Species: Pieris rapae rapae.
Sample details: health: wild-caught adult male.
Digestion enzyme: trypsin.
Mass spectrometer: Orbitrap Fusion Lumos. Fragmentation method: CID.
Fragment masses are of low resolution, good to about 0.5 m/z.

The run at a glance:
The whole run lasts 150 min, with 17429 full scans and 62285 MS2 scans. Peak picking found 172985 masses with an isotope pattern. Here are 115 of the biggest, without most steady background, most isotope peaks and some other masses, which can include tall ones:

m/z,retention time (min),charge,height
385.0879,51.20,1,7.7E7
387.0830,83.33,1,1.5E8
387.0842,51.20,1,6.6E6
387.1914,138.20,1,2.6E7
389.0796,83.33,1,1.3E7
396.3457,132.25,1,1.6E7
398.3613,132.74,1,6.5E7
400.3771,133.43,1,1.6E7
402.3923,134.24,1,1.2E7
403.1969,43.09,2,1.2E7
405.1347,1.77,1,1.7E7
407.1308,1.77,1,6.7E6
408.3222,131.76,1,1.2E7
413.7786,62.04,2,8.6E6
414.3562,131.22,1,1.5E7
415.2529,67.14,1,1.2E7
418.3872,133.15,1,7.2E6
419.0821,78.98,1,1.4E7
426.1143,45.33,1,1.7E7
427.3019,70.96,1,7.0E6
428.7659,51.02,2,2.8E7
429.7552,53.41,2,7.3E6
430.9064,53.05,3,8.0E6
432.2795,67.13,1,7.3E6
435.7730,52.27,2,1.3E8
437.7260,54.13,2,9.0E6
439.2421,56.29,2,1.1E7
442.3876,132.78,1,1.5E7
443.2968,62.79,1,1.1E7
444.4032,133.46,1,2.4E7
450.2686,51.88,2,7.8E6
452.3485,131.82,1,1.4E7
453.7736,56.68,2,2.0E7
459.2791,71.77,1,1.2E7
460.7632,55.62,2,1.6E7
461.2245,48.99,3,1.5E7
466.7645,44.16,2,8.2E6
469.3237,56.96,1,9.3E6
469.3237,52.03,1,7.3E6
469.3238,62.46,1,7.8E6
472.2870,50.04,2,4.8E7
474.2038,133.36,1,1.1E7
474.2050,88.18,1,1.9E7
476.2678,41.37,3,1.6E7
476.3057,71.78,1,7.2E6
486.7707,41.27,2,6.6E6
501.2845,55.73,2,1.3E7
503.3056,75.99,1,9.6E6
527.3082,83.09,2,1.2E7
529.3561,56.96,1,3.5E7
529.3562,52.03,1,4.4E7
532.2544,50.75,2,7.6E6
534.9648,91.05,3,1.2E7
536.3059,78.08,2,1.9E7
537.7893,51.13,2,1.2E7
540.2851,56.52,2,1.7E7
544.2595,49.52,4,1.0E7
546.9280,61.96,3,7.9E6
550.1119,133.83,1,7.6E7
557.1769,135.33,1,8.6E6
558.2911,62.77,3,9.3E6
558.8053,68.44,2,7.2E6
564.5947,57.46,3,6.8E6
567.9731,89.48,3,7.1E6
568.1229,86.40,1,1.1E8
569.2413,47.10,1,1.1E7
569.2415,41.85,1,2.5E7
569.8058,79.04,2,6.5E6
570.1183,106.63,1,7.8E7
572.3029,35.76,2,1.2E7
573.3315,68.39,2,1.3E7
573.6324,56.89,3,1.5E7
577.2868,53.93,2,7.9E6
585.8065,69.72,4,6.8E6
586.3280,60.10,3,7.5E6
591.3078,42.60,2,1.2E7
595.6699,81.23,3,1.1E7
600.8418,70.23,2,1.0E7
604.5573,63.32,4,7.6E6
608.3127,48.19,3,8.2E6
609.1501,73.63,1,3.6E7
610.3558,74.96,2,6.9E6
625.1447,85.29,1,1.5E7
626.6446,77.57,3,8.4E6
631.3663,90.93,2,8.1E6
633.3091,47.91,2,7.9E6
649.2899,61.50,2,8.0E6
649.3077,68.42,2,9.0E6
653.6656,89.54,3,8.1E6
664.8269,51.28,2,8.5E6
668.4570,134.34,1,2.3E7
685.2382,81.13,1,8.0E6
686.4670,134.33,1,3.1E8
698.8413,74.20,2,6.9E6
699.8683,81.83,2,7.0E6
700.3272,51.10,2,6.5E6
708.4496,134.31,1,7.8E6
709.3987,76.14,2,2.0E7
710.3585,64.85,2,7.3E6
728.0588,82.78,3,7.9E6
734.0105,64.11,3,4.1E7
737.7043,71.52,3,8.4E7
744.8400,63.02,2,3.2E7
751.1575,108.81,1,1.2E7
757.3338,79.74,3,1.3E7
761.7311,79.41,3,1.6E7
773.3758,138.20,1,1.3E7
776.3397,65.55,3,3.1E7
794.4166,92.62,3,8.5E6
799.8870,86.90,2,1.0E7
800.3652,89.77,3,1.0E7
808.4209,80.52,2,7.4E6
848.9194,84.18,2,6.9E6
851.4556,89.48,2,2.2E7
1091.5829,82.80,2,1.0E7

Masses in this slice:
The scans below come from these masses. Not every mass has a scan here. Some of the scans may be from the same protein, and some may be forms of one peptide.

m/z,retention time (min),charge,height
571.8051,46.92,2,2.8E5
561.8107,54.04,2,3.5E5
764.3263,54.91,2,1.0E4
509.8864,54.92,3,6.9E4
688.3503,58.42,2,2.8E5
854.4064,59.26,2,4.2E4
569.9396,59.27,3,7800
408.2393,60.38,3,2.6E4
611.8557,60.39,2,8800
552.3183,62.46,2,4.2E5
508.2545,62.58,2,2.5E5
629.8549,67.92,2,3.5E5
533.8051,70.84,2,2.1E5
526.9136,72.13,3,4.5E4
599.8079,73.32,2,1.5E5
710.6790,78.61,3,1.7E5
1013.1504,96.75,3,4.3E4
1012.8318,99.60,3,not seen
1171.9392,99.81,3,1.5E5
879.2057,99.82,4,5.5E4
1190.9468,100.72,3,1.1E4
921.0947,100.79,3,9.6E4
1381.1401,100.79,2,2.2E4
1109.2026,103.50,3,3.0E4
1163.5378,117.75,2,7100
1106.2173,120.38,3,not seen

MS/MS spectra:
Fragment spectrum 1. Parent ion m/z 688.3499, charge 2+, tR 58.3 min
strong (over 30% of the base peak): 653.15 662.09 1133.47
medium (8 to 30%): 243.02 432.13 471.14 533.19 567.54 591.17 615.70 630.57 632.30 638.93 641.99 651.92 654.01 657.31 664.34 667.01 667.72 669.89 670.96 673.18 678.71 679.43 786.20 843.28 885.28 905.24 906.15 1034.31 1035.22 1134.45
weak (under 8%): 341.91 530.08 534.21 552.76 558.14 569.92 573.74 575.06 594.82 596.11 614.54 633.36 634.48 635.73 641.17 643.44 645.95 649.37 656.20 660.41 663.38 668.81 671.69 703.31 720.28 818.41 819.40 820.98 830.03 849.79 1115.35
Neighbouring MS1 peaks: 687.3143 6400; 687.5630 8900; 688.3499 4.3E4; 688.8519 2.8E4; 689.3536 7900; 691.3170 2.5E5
Interpreted peaks: 432.13 y4, 533.19 y5, 632.30 y6, 703.31 y7, 818.41 y8, 905.24 y9, 1034.31 y10, 1133.47 y11, 243.02 b2, 471.14 b4, 558.14 b5, 673.18 b6, 843.28 b8, 1115.35 y11-H2O, 656.20 b6-NH3, 530.08 a5, 679.43 prec-H2O++, 534.21 y5 isotope, 906.15 y9 isotope, 1035.22 y10 isotope, 1134.45 y11 isotope
Match: LEVESDAVTGDIK (prob. 99%)
Source protein: Uncharacterized protein (PIBRA_LOCUS8765, A0A9P0XEY5, Pieris brassicae)

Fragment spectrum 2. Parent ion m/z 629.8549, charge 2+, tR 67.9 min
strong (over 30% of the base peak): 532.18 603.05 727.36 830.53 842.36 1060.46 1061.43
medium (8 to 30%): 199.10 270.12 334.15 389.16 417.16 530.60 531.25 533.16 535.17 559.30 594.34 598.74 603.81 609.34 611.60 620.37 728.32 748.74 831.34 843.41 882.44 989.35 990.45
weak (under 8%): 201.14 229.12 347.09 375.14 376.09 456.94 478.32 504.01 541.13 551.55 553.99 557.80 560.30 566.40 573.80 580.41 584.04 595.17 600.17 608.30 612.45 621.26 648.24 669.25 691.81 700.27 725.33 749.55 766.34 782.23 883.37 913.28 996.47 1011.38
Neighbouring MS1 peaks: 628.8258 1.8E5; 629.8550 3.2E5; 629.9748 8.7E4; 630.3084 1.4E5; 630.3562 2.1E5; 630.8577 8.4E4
Interpreted peaks: 559.30 y5, 727.36 y7, 842.36 y8, 989.35 y9, 1060.46 y10, 531.25 y10++, 580.41 y11++, 199.10 b2, 270.12 b3, 417.16 b4, 532.18 b5, 700.27 b7, 1011.38 b10, 389.16 a4, 533.16 b5 isotope, 560.30 y5 isotope, 728.32 y7 isotope, 843.41 y8 isotope, 990.45 y9 isotope, 1061.43 y10 isotope
Match: VVAFDPAPTLTK (prob. 99%)
Source protein: Uncharacterized protein (PIBRA_LOCUS8765, A0A9P0XEY5, Pieris brassicae)

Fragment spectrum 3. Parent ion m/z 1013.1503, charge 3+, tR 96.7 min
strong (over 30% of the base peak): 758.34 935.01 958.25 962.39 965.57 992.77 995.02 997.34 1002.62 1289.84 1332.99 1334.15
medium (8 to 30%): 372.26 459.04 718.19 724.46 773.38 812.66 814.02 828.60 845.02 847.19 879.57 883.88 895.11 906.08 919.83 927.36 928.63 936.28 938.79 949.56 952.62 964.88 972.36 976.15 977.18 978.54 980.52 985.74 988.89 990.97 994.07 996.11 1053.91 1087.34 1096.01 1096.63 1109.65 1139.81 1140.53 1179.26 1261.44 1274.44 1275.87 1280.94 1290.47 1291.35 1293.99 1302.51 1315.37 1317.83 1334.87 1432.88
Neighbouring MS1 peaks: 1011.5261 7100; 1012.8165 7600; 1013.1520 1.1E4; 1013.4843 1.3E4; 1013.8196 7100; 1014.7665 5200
Interpreted peaks: 372.26 y3, 758.34 y7, 997.34 y18++, 965.57 b16++, 1096.63 b18++, 1289.84 b22++, 1332.99 b23++
Match: FKISEYDC(+57.02)IETEVLDSVYSGELSPQK with an M+1 precursor (prob. 55%)
Source protein: Uncharacterized protein (PIBRA_LOCUS8765, A0A9P0XEY5, Pieris brassicae), if the peptide is right

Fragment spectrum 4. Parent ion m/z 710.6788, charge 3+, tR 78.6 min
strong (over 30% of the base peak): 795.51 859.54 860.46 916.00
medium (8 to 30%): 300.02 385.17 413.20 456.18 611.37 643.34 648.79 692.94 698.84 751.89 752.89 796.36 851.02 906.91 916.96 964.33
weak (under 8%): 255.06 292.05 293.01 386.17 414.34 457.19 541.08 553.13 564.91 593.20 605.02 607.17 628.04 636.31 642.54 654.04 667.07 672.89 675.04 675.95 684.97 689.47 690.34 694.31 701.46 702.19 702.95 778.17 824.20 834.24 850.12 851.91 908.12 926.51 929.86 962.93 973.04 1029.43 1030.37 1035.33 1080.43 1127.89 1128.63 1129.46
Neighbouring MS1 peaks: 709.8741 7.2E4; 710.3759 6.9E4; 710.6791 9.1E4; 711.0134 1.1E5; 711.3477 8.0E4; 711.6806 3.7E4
Interpreted peaks: 643.34 y5, 636.31 y12++, 751.89 y14++, 795.51 y15++, 859.54 y16++, 916.00 y17++, 648.79 y18+++, 300.02 b3, 413.20 b4, 906.91 y17-H2O++, 385.17 a4, 611.37 b6-NH3 or y17+++, 414.34 b4 isotope
Match: DALLQSAC(+57.02)GAIVGAC(+57.02)MSHIR (prob. 90%)
Source protein: Uncharacterized protein (PIBRA_LOCUS8765, A0A9P0XEY5, Pieris brassicae)

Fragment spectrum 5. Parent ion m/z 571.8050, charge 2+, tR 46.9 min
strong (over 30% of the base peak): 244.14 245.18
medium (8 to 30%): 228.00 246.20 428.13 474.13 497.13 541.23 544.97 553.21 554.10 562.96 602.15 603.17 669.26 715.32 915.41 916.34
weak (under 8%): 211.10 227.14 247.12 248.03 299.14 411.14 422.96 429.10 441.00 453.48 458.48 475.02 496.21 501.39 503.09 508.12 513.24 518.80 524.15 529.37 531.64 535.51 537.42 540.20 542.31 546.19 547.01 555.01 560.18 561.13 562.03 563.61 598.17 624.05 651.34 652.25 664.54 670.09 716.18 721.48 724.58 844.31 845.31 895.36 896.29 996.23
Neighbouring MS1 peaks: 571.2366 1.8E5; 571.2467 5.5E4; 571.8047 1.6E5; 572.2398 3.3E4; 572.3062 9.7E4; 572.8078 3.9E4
Interpreted peaks: 248.03 y2, 474.13 y4, 602.15 y6, 715.32 y7, 844.31 y8, 915.41 y9, 228.00 b2, 299.14 b3, 428.13 b4, 541.23 b5, 669.26 b7, 895.36 b9, 411.14 b4-NH3, 524.15 b5-NH3, 652.25 b7-NH3, 562.96 prec-H2O++, 429.10 b4 isotope, 475.02 y4 isotope, 542.31 b5 isotope, 603.17 y6 isotope, 670.09 b7 isotope, 716.18 y7 isotope, 845.31 y8 isotope
Match: LNAELGAPETK (prob. 99%)
Source protein: Uncharacterized protein (PIBRA_LOCUS8765, A0A9P0XEY5, Pieris brassicae)

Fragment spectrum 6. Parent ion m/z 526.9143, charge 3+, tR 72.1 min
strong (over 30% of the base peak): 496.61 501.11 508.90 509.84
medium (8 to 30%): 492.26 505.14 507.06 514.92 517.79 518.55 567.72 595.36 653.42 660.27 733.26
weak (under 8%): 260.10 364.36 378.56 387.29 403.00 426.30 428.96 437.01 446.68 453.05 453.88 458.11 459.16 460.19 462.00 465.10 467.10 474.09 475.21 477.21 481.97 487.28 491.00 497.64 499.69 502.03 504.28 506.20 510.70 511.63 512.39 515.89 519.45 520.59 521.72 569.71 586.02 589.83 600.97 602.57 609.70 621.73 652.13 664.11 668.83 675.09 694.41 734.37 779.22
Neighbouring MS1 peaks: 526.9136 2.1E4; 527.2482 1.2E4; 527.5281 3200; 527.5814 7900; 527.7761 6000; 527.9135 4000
Interpreted peaks: 260.10 y2, 653.42 y11++, 733.26 y12++, 567.72 b9++, 660.27 b11++
Match: LC(+57.02)EHFLDSMADLK (prob. 98%)
Source protein: Uncharacterized protein (PIBRA_LOCUS8765, A0A9P0XEY5, Pieris brassicae)

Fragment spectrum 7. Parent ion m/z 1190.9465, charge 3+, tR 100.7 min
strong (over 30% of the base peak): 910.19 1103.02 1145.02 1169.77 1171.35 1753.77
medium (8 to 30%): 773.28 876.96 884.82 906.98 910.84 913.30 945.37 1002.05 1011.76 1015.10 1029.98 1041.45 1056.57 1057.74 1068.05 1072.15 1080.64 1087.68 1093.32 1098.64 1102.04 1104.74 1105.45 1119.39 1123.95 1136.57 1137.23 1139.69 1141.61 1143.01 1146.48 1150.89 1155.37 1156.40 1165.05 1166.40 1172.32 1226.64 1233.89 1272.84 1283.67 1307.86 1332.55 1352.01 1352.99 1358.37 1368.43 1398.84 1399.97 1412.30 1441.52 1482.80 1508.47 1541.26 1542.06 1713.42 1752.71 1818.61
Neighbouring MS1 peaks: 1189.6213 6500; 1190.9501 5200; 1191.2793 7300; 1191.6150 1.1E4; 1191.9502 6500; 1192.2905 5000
Interpreted peaks: 910.19 y18++, 1087.68 y22++, 1171.35 b11, 876.96 b17++, 1169.77 b23++, 1002.05 y20++ or b20-H2O++, 1172.32 b11 isotope
Match: (+57.02)-VKGTTDDLANVILGNLAPGNDDSFNISPVAVTASK (prob. 35%)
Source protein: Uncharacterized protein (PIBRA_LOCUS8765, A0A9P0XEY5, Pieris brassicae), if the peptide is right

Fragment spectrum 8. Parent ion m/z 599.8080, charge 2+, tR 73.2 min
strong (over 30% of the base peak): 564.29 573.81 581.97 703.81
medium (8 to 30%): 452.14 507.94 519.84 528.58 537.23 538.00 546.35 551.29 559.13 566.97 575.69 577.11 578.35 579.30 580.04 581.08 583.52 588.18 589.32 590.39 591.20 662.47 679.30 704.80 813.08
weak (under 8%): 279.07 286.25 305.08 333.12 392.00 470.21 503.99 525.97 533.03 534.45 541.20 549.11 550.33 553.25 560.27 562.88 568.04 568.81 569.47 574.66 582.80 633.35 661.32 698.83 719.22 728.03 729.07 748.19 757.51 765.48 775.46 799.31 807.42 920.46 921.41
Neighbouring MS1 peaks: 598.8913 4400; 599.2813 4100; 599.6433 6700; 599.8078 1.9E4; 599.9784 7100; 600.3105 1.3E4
Interpreted peaks: 305.08 y3, 452.14 y4, 551.29 y5, 679.30 y6, 807.42 y7, 920.46 y8, 279.07 b2, 392.00 b3, 661.32 y6-H2O
Match: YDLQQVFTGK (prob. 90%)
Source protein: Uncharacterized protein (PIBRA_LOCUS8765, A0A9P0XEY5, Pieris brassicae)

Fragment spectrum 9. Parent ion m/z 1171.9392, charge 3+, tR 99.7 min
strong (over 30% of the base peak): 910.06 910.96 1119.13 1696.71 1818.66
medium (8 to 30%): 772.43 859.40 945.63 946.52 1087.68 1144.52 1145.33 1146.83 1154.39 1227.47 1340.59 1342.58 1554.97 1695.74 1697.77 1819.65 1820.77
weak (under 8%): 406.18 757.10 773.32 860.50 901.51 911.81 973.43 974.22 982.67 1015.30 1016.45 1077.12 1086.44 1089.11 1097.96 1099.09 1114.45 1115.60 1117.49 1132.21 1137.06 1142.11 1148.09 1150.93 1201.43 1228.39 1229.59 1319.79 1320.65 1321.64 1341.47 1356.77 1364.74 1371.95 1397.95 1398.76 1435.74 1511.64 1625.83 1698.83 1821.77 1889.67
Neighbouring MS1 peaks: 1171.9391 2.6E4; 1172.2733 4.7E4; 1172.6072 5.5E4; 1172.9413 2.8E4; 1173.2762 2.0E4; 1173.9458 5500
Interpreted peaks: 406.18 y4, 772.43 y8, 859.40 y9, 1086.44 y11, 1320.65 y13, 1435.74 y14, 1818.66 y18, 910.06 y18++, 1889.67 y19, 945.63 y19++, 1087.68 y22++, 1144.52 y23++, 1342.58 y27++, 1015.30 b10, 1114.45 b11, 1227.47 b12, 1340.59 b13, 1511.64 b15, 1695.74 b17, 982.67 b20++, 1554.97 b31++, 973.43 b20-H2O++, 773.32 y8 isotope, 860.50 y9 isotope, 1115.60 b11 isotope, 1228.39 b12 isotope, 1321.64 y13 isotope, 1341.47 b13 isotope, 1819.65 y18 isotope
Match: VKGTTDDLANVILGNLAPGNDDSFNISPVAVTASK (prob. 99%)
Source protein: Uncharacterized protein (PIBRA_LOCUS8765, A0A9P0XEY5, Pieris brassicae)

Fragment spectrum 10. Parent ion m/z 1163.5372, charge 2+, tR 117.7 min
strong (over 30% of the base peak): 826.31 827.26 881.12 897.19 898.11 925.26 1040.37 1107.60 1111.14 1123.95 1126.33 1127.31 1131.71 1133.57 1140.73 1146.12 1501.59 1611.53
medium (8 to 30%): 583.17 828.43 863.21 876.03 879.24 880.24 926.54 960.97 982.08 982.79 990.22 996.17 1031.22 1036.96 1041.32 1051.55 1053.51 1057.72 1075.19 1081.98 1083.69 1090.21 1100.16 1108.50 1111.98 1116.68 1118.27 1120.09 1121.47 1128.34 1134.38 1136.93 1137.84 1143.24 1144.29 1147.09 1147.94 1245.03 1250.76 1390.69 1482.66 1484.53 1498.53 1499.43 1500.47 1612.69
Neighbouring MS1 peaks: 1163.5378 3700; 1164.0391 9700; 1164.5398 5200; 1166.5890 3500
Interpreted peaks: 583.17 y4, 826.31 y6, 1040.37 y8, 1498.53 y12, 1611.53 y13, 1482.66 b13-H2O, 925.26 y7 or b8-H2O, 827.26 y6 isotope, 1041.32 y8 isotope, 1612.69 y13 isotope
Match: AWNDDILDETLDVGWNFFR (prob. 90%)
Source protein: Uncharacterized protein (PIBRA_LOCUS8765, A0A9P0XEY5, Pieris brassicae)

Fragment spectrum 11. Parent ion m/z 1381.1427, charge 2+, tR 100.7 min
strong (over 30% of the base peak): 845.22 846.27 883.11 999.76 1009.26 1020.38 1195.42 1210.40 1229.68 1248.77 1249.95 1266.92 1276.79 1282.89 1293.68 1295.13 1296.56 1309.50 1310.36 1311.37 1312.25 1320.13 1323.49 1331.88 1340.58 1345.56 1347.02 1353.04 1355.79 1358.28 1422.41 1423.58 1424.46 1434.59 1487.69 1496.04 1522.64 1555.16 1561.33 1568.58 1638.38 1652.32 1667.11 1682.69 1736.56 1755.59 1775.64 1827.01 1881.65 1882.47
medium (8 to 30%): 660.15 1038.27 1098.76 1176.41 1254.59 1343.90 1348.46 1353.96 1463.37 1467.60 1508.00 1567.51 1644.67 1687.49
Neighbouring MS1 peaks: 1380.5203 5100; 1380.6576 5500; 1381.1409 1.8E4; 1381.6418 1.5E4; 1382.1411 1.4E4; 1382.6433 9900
Interpreted peaks: 845.22 y8, 1309.50 y12, 1422.41 y13, 1567.51 b13, 1176.41 y11-H2O, 846.27 y8 isotope
Match: ISEYDC(+57.02)IETEVLDSVYSGELSPQK (prob. 60%)
Source protein: Uncharacterized protein (PIBRA_LOCUS8765, A0A9P0XEY5, Pieris brassicae), if the peptide is right

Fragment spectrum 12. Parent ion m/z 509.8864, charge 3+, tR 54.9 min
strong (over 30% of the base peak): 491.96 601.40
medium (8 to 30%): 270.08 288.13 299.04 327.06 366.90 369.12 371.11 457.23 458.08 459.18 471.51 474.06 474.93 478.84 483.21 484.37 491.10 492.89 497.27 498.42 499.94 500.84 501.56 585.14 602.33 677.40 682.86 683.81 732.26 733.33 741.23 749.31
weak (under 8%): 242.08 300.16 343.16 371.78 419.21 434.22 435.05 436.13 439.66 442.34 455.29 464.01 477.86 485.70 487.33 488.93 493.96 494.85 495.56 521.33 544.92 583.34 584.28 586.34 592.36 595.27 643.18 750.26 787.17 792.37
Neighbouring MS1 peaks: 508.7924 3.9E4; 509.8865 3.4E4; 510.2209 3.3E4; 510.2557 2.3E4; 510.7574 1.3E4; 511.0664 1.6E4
Interpreted peaks: 458.08 y4, 741.23 y6, 371.11 y6++, 521.33 y8++, 601.40 y9++, 682.86 y10++, 327.06 b2, 487.33 b3, 787.17 b5, 584.28 b8++, 677.40 b10++, 343.16 y3-H2O
Match: YYC(+57.02)YHPWPADR (prob. 99%)
Source protein: Uncharacterized protein (PIBRA_LOCUS8765, A0A9P0XEY5, Pieris brassicae)

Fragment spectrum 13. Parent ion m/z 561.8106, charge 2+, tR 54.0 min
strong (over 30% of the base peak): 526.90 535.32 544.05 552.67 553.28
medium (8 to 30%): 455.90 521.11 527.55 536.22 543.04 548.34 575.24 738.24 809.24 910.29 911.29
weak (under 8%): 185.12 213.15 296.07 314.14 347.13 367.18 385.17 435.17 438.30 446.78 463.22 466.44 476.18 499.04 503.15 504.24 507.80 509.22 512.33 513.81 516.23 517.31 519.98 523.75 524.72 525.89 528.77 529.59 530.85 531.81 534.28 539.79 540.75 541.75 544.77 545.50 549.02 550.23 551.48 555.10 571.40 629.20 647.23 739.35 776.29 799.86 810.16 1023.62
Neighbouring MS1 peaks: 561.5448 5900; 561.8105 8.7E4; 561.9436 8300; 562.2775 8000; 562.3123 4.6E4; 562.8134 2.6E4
Interpreted peaks: 347.13 y3, 476.18 y4, 575.24 y5, 738.24 y6, 809.24 y7, 910.29 y8, 455.90 y8++, 1023.62 y9, 213.15 b2, 314.14 b3, 385.17 b4, 548.34 b5, 647.23 b6, 776.29 b7, 296.07 b3-H2O, 367.18 b4-H2O, 185.12 a2, 552.67 prec-H2O++, 739.35 y6 isotope, 810.16 y7 isotope, 911.29 y8 isotope
Match: VLTAYVETAR (prob. 99%)
Source protein: Uncharacterized protein (PIBRA_LOCUS8765, A0A9P0XEY5, Pieris brassicae)

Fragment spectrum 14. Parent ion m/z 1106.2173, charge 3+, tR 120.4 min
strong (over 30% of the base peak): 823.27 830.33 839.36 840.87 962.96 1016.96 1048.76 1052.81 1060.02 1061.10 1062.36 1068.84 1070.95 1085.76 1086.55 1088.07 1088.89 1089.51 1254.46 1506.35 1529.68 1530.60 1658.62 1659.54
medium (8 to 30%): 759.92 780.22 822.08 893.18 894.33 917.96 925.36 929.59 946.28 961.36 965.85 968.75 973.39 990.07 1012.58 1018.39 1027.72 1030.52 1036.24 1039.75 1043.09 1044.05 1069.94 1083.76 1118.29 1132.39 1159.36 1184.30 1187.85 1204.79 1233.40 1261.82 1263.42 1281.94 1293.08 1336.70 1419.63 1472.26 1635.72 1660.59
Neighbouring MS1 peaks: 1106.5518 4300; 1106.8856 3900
Interpreted peaks: 946.28 y8, 1132.39 y10, 1233.40 y11, 1419.63 y12, 1658.62 y15, 894.33 y16++, 1068.84 y19++, 1529.68 b16, 1293.08 b26++, 961.36 b11-NH3, 1659.54 y15 isotope
Match: (-17.03)-QATPASIAAIAMAHVIEPAAWTADDVDETVIR (prob. 50%)
Source protein: Uncharacterized protein (PIBRA_LOCUS8765, A0A9P0XEY5, Pieris brassicae), if the peptide is right

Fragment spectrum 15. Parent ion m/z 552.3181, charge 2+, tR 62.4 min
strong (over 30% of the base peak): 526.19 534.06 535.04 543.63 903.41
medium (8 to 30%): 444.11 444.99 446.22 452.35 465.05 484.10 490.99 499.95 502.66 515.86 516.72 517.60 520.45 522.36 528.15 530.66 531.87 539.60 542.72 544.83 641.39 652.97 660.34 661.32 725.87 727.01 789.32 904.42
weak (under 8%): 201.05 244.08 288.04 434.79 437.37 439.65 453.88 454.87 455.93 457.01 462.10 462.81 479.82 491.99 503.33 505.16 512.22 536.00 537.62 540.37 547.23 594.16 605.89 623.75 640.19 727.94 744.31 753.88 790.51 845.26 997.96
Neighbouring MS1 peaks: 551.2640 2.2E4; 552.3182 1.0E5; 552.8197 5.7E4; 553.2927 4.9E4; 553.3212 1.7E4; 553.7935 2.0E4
Interpreted peaks: 446.22 y4, 547.23 y5, 660.34 y6, 789.32 y7, 903.41 y8, 452.35 y8++, 502.66 y9++, 201.05 b2, 444.11 b4, 640.19 b6-H2O, 543.63 prec-H2O++, 661.32 y6 isotope, 790.51 y7 isotope, 904.42 y8 isotope
Match: VTNELTSVLK (prob. 99%)
Source protein: Uncharacterized protein (PIBRA_LOCUS8765, A0A9P0XEY5, Pieris brassicae)

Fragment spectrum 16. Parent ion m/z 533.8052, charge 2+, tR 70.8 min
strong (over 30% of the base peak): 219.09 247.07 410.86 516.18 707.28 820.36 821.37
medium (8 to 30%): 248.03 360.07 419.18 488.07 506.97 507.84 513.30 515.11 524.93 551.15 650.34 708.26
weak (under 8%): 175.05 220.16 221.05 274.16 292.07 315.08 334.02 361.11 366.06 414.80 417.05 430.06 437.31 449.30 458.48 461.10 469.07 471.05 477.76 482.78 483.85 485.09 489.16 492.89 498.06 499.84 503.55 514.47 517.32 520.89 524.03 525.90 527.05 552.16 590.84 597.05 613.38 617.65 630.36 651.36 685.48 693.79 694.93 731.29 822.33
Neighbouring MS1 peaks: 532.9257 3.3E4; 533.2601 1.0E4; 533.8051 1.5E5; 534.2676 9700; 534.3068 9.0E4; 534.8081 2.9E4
Interpreted peaks: 175.05 y1, 274.16 y2, 437.31 y3, 551.15 y4, 650.34 y5, 707.28 y6, 820.36 y7, 410.86 y7++, 247.07 b2, 360.07 b3, 516.18 b5, 630.36 b6, 419.18 y3-H2O, 219.09 a2, 524.93 prec-H2O++, 361.11 b3 isotope, 517.32 b5 isotope, 552.16 y4 isotope, 651.36 y5 isotope, 708.26 y6 isotope, 821.37 y7 isotope
Match: FVLGVNYVR (prob. 99%)
Source protein: Uncharacterized protein (PIBRA_LOCUS8765, A0A9P0XEY5, Pieris brassicae)

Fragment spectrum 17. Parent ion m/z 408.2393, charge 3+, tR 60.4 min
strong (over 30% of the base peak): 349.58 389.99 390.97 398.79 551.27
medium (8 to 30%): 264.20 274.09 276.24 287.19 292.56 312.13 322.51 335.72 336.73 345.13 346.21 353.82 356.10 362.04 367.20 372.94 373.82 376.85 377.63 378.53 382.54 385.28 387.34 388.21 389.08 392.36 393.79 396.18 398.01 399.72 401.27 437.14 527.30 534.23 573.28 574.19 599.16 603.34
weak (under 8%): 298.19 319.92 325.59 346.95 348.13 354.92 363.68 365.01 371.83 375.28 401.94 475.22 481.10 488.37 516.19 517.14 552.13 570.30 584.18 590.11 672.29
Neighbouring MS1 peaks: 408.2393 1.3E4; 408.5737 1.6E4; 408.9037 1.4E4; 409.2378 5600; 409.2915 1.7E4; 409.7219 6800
Relative to scan 16, this peptide measures about 156.10 Da heavier. Shared peaks include scan 16's y2, y3 and y4. Moved by the same mass: that scan's b5 to 672.29 (b6 here).
Interpreted peaks: 274.09 y2, 437.14 y3, 551.27 y4, 325.59 y5++, 573.28 b5, 672.29 b6, 336.73 b6++, 393.79 b7++, 475.22 b8++, 375.28 a3, 287.19 b5++ or b2-NH3, 534.23 y4-NH3 or y9++, 552.13 y4 isotope
Match: RFVLGVNYVR (prob. 99%)
Source protein: Uncharacterized protein (PIBRA_LOCUS8765, A0A9P0XEY5, Pieris brassicae)

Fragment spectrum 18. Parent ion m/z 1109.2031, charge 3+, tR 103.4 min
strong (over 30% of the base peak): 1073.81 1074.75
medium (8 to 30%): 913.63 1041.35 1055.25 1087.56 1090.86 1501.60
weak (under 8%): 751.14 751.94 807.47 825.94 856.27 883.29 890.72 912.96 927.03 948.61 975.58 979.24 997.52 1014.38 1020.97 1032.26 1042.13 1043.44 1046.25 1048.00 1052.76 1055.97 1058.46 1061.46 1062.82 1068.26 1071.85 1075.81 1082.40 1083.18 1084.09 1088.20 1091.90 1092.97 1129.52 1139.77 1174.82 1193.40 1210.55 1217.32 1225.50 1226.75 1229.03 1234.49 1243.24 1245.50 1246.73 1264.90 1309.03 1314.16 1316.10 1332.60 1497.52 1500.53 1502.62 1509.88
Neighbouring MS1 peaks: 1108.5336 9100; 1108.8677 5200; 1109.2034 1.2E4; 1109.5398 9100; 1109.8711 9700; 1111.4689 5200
Interpreted peaks: nothing assigned
Match: none found

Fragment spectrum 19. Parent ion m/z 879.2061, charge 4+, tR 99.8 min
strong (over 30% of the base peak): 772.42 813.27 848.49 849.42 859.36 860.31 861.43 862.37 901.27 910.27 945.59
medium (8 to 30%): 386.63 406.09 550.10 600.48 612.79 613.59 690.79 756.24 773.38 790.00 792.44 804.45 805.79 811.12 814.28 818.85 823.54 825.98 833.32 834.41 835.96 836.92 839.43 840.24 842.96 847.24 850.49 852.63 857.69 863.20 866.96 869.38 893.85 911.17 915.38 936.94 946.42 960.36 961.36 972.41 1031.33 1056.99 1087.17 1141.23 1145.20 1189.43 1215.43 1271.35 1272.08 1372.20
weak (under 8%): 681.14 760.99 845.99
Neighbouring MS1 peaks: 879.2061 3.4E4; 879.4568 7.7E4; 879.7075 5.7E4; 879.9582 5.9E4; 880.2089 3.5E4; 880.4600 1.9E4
The same neutral mass as scan 9, in a different charge state and at about the same time. Recurring here: scan 9's y4, y8, y9, y18++ and y19++.
Interpreted peaks: 406.09 y4, 772.42 y8, 386.63 y8++, 859.36 y9, 972.41 y10, 910.27 y18++, 945.59 y19++, 901.27 b9, 756.24 b15++, 848.49 b17++, 1141.23 b23++, 1272.08 b25++, 839.43 b17-H2O++, 813.27 b16++ or b8-NH3, 773.38 y8 isotope, 860.31 y9 isotope
Match: VKGTTDDLANVILGNLAPGNDDSFNISPVAVTASK (prob. 90%)
Source protein: Uncharacterized protein (PIBRA_LOCUS8765, A0A9P0XEY5, Pieris brassicae)

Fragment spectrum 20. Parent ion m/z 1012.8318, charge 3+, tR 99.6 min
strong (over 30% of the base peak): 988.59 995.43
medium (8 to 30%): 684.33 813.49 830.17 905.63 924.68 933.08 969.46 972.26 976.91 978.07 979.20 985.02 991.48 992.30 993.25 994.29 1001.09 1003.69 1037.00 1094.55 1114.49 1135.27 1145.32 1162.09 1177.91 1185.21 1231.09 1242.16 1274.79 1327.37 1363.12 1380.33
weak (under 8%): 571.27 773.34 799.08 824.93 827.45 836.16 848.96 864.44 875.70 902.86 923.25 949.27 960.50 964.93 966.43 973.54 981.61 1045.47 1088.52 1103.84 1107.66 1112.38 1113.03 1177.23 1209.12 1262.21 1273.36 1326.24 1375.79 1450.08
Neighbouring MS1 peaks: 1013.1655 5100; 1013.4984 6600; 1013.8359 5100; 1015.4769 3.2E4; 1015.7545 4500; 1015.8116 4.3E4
Interpreted peaks: 571.27 y5, 684.33 y6, 813.49 y7, 1375.79 y12, 1135.27 y20++, 1177.23 b21++, 1262.21 b23++, 995.43 y9-H2O, 1003.69 b18-H2O++
Match: ELAPEDLTEKFEMGANTFSIELGEPIR (prob. 90%)
Source protein: Uncharacterized protein (PIBRA_LOCUS8765, A0A9P0XEY5, Pieris brassicae)

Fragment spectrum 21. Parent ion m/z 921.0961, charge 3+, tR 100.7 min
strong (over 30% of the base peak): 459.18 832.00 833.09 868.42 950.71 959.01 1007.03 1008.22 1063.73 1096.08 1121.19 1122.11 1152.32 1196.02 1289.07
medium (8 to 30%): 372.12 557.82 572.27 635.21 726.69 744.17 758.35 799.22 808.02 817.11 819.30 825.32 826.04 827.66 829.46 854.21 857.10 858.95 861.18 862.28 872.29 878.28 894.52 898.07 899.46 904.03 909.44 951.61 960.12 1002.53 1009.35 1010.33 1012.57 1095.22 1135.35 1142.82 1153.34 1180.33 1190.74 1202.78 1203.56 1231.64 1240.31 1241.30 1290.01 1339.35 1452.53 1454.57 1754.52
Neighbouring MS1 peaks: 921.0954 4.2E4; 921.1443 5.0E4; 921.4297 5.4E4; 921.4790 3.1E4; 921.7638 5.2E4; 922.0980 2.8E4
Interpreted peaks: 372.12 y3, 459.18 y4, 572.27 y5, 758.35 y7, 1008.22 y9, 826.04 y15++, 1135.35 y20++, 1240.31 b10, 1339.35 b11, 1452.53 b12, 726.69 b12++, 827.66 b14++, 959.01 b16++, 1002.53 b17++, 1152.32 b20++, 1196.02 b21++, 868.42 b15-H2O++, 1009.35 y9 isotope
Match: ISEYDC(+57.02)IETEVLDSVYSGELSPQK (prob. 90%)
Source protein: Uncharacterized protein (PIBRA_LOCUS8765, A0A9P0XEY5, Pieris brassicae)

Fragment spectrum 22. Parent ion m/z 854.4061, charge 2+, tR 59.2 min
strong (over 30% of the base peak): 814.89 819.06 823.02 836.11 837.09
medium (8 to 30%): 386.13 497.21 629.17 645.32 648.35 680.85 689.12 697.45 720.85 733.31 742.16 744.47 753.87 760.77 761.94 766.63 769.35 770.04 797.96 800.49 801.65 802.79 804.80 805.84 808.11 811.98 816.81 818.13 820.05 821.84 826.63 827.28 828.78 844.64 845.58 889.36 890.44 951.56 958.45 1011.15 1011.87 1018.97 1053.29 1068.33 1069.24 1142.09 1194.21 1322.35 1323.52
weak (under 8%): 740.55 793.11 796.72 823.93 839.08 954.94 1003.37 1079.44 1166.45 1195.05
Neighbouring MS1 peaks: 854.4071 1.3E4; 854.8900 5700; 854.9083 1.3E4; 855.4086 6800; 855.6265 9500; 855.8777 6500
Interpreted peaks: 386.13 y3, 629.17 y5, 742.16 y6, 889.36 y7, 648.35 y10++, 769.35 y12++, 804.80 y13++, 819.06 b7, 1079.44 b9, 1322.35 b11, 845.58 prec-H2O++, 820.05 b7 isotope, 1323.52 b11 isotope
Match: VAQNENYFLDQPNR (prob. 99%)
Source protein: Uncharacterized protein (PIBRA_LOCUS8765, A0A9P0XEY5, Pieris brassicae)

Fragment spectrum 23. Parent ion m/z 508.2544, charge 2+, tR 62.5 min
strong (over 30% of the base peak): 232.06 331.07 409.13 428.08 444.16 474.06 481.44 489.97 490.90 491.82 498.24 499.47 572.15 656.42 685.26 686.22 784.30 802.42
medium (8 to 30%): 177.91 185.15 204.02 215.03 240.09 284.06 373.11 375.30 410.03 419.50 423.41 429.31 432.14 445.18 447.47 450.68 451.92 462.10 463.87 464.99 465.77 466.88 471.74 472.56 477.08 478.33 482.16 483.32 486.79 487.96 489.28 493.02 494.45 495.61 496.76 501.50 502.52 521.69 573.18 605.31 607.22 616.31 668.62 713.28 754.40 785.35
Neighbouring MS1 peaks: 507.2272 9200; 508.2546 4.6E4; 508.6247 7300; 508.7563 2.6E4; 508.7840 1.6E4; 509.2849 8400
Interpreted peaks: 409.13 y3, 572.15 y4, 685.26 y5, 784.30 y6, 232.06 b2, 331.07 b3, 444.16 b4, 607.22 b5, 204.02 a2, 499.47 prec-H2O++, 445.18 b4 isotope, 573.18 y4 isotope, 686.22 y5 isotope, 785.35 y6 isotope
Match: AC(+57.02)VLYFSR (prob. 95%)
Source protein: Uncharacterized protein (PIBRA_LOCUS8765, A0A9P0XEY5, Pieris brassicae)

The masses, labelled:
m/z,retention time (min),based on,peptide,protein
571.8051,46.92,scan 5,LNAELGAPETK,Uncharacterized protein (A0A9P0XEY5)
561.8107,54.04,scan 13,VLTAYVETAR,Uncharacterized protein (A0A9P0XEY5)
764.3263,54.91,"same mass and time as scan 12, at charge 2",YYC(+57.02)YHPWPADR,Uncharacterized protein (A0A9P0XEY5)
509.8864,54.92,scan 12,YYC(+57.02)YHPWPADR,Uncharacterized protein (A0A9P0XEY5)
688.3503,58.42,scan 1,LEVESDAVTGDIK,Uncharacterized protein (A0A9P0XEY5)
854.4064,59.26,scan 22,VAQNENYFLDQPNR,Uncharacterized protein (A0A9P0XEY5)
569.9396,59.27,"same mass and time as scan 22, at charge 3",VAQNENYFLDQPNR,Uncharacterized protein (A0A9P0XEY5)
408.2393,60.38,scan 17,RFVLGVNYVR,Uncharacterized protein (A0A9P0XEY5)
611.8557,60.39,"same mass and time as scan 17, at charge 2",RFVLGVNYVR,Uncharacterized protein (A0A9P0XEY5)
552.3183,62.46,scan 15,VTNELTSVLK,Uncharacterized protein (A0A9P0XEY5)
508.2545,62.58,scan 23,AC(+57.02)VLYFSR,Uncharacterized protein (A0A9P0XEY5)
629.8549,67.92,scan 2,VVAFDPAPTLTK,Uncharacterized protein (A0A9P0XEY5)
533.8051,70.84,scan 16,FVLGVNYVR,Uncharacterized protein (A0A9P0XEY5)
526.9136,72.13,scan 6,LC(+57.02)EHFLDSMADLK,Uncharacterized protein (A0A9P0XEY5)
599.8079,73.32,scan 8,YDLQQVFTGK,Uncharacterized protein (A0A9P0XEY5)
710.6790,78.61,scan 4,DALLQSAC(+57.02)GAIVGAC(+57.02)MSHIR,Uncharacterized protein (A0A9P0XEY5)
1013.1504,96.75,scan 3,FKISEYDC(+57.02)IETEVLDSVYSGELSPQK with an M+1 precursor (uncertain),"Uncharacterized protein (A0A9P0XEY5), if the peptide is right"
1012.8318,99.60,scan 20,ELAPEDLTEKFEMGANTFSIELGEPIR,Uncharacterized protein (A0A9P0XEY5)
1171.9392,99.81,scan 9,VKGTTDDLANVILGNLAPGNDDSFNISPVAVTASK,Uncharacterized protein (A0A9P0XEY5)
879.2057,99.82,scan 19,VKGTTDDLANVILGNLAPGNDDSFNISPVAVTASK,Uncharacterized protein (A0A9P0XEY5)
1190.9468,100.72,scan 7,(+57.02)-VKGTTDDLANVILGNLAPGNDDSFNISPVAVTASK (only a guess),"Uncharacterized protein (A0A9P0XEY5), if the peptide is right"
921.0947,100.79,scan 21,ISEYDC(+57.02)IETEVLDSVYSGELSPQK,Uncharacterized protein (A0A9P0XEY5)
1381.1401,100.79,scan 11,ISEYDC(+57.02)IETEVLDSVYSGELSPQK (uncertain),"Uncharacterized protein (A0A9P0XEY5), if the peptide is right"
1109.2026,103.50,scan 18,not assigned,-
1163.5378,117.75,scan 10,AWNDDILDETLDVGWNFFR,Uncharacterized protein (A0A9P0XEY5)
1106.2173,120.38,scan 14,(-17.03)-QATPASIAAIAMAHVIEPAAWTADDVDETVIR (uncertain),"Uncharacterized protein (A0A9P0XEY5), if the peptide is right"

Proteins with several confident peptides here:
- Scans 1, 2, 4, 5, 6, 8, 9, 10, 12, 13, 15, 16, 17, 19, 20, 21, 22 and 23: 17 peptides of Uncharacterized protein (PIBRA_LOCUS8765, A0A9P0XEY5, Pieris brassicae). These scans cover residues 554-572, 657-667, 680-687, 691-703, 838-861, 927-972, 1071-1097, 1174-1185, 1281-1290, 1340-1353, 1423-1435, 1562-1571, 1590-1609 and 1656-1675 of its 2113 residues. Scans 3, 7, 11 and 14 may belong here too.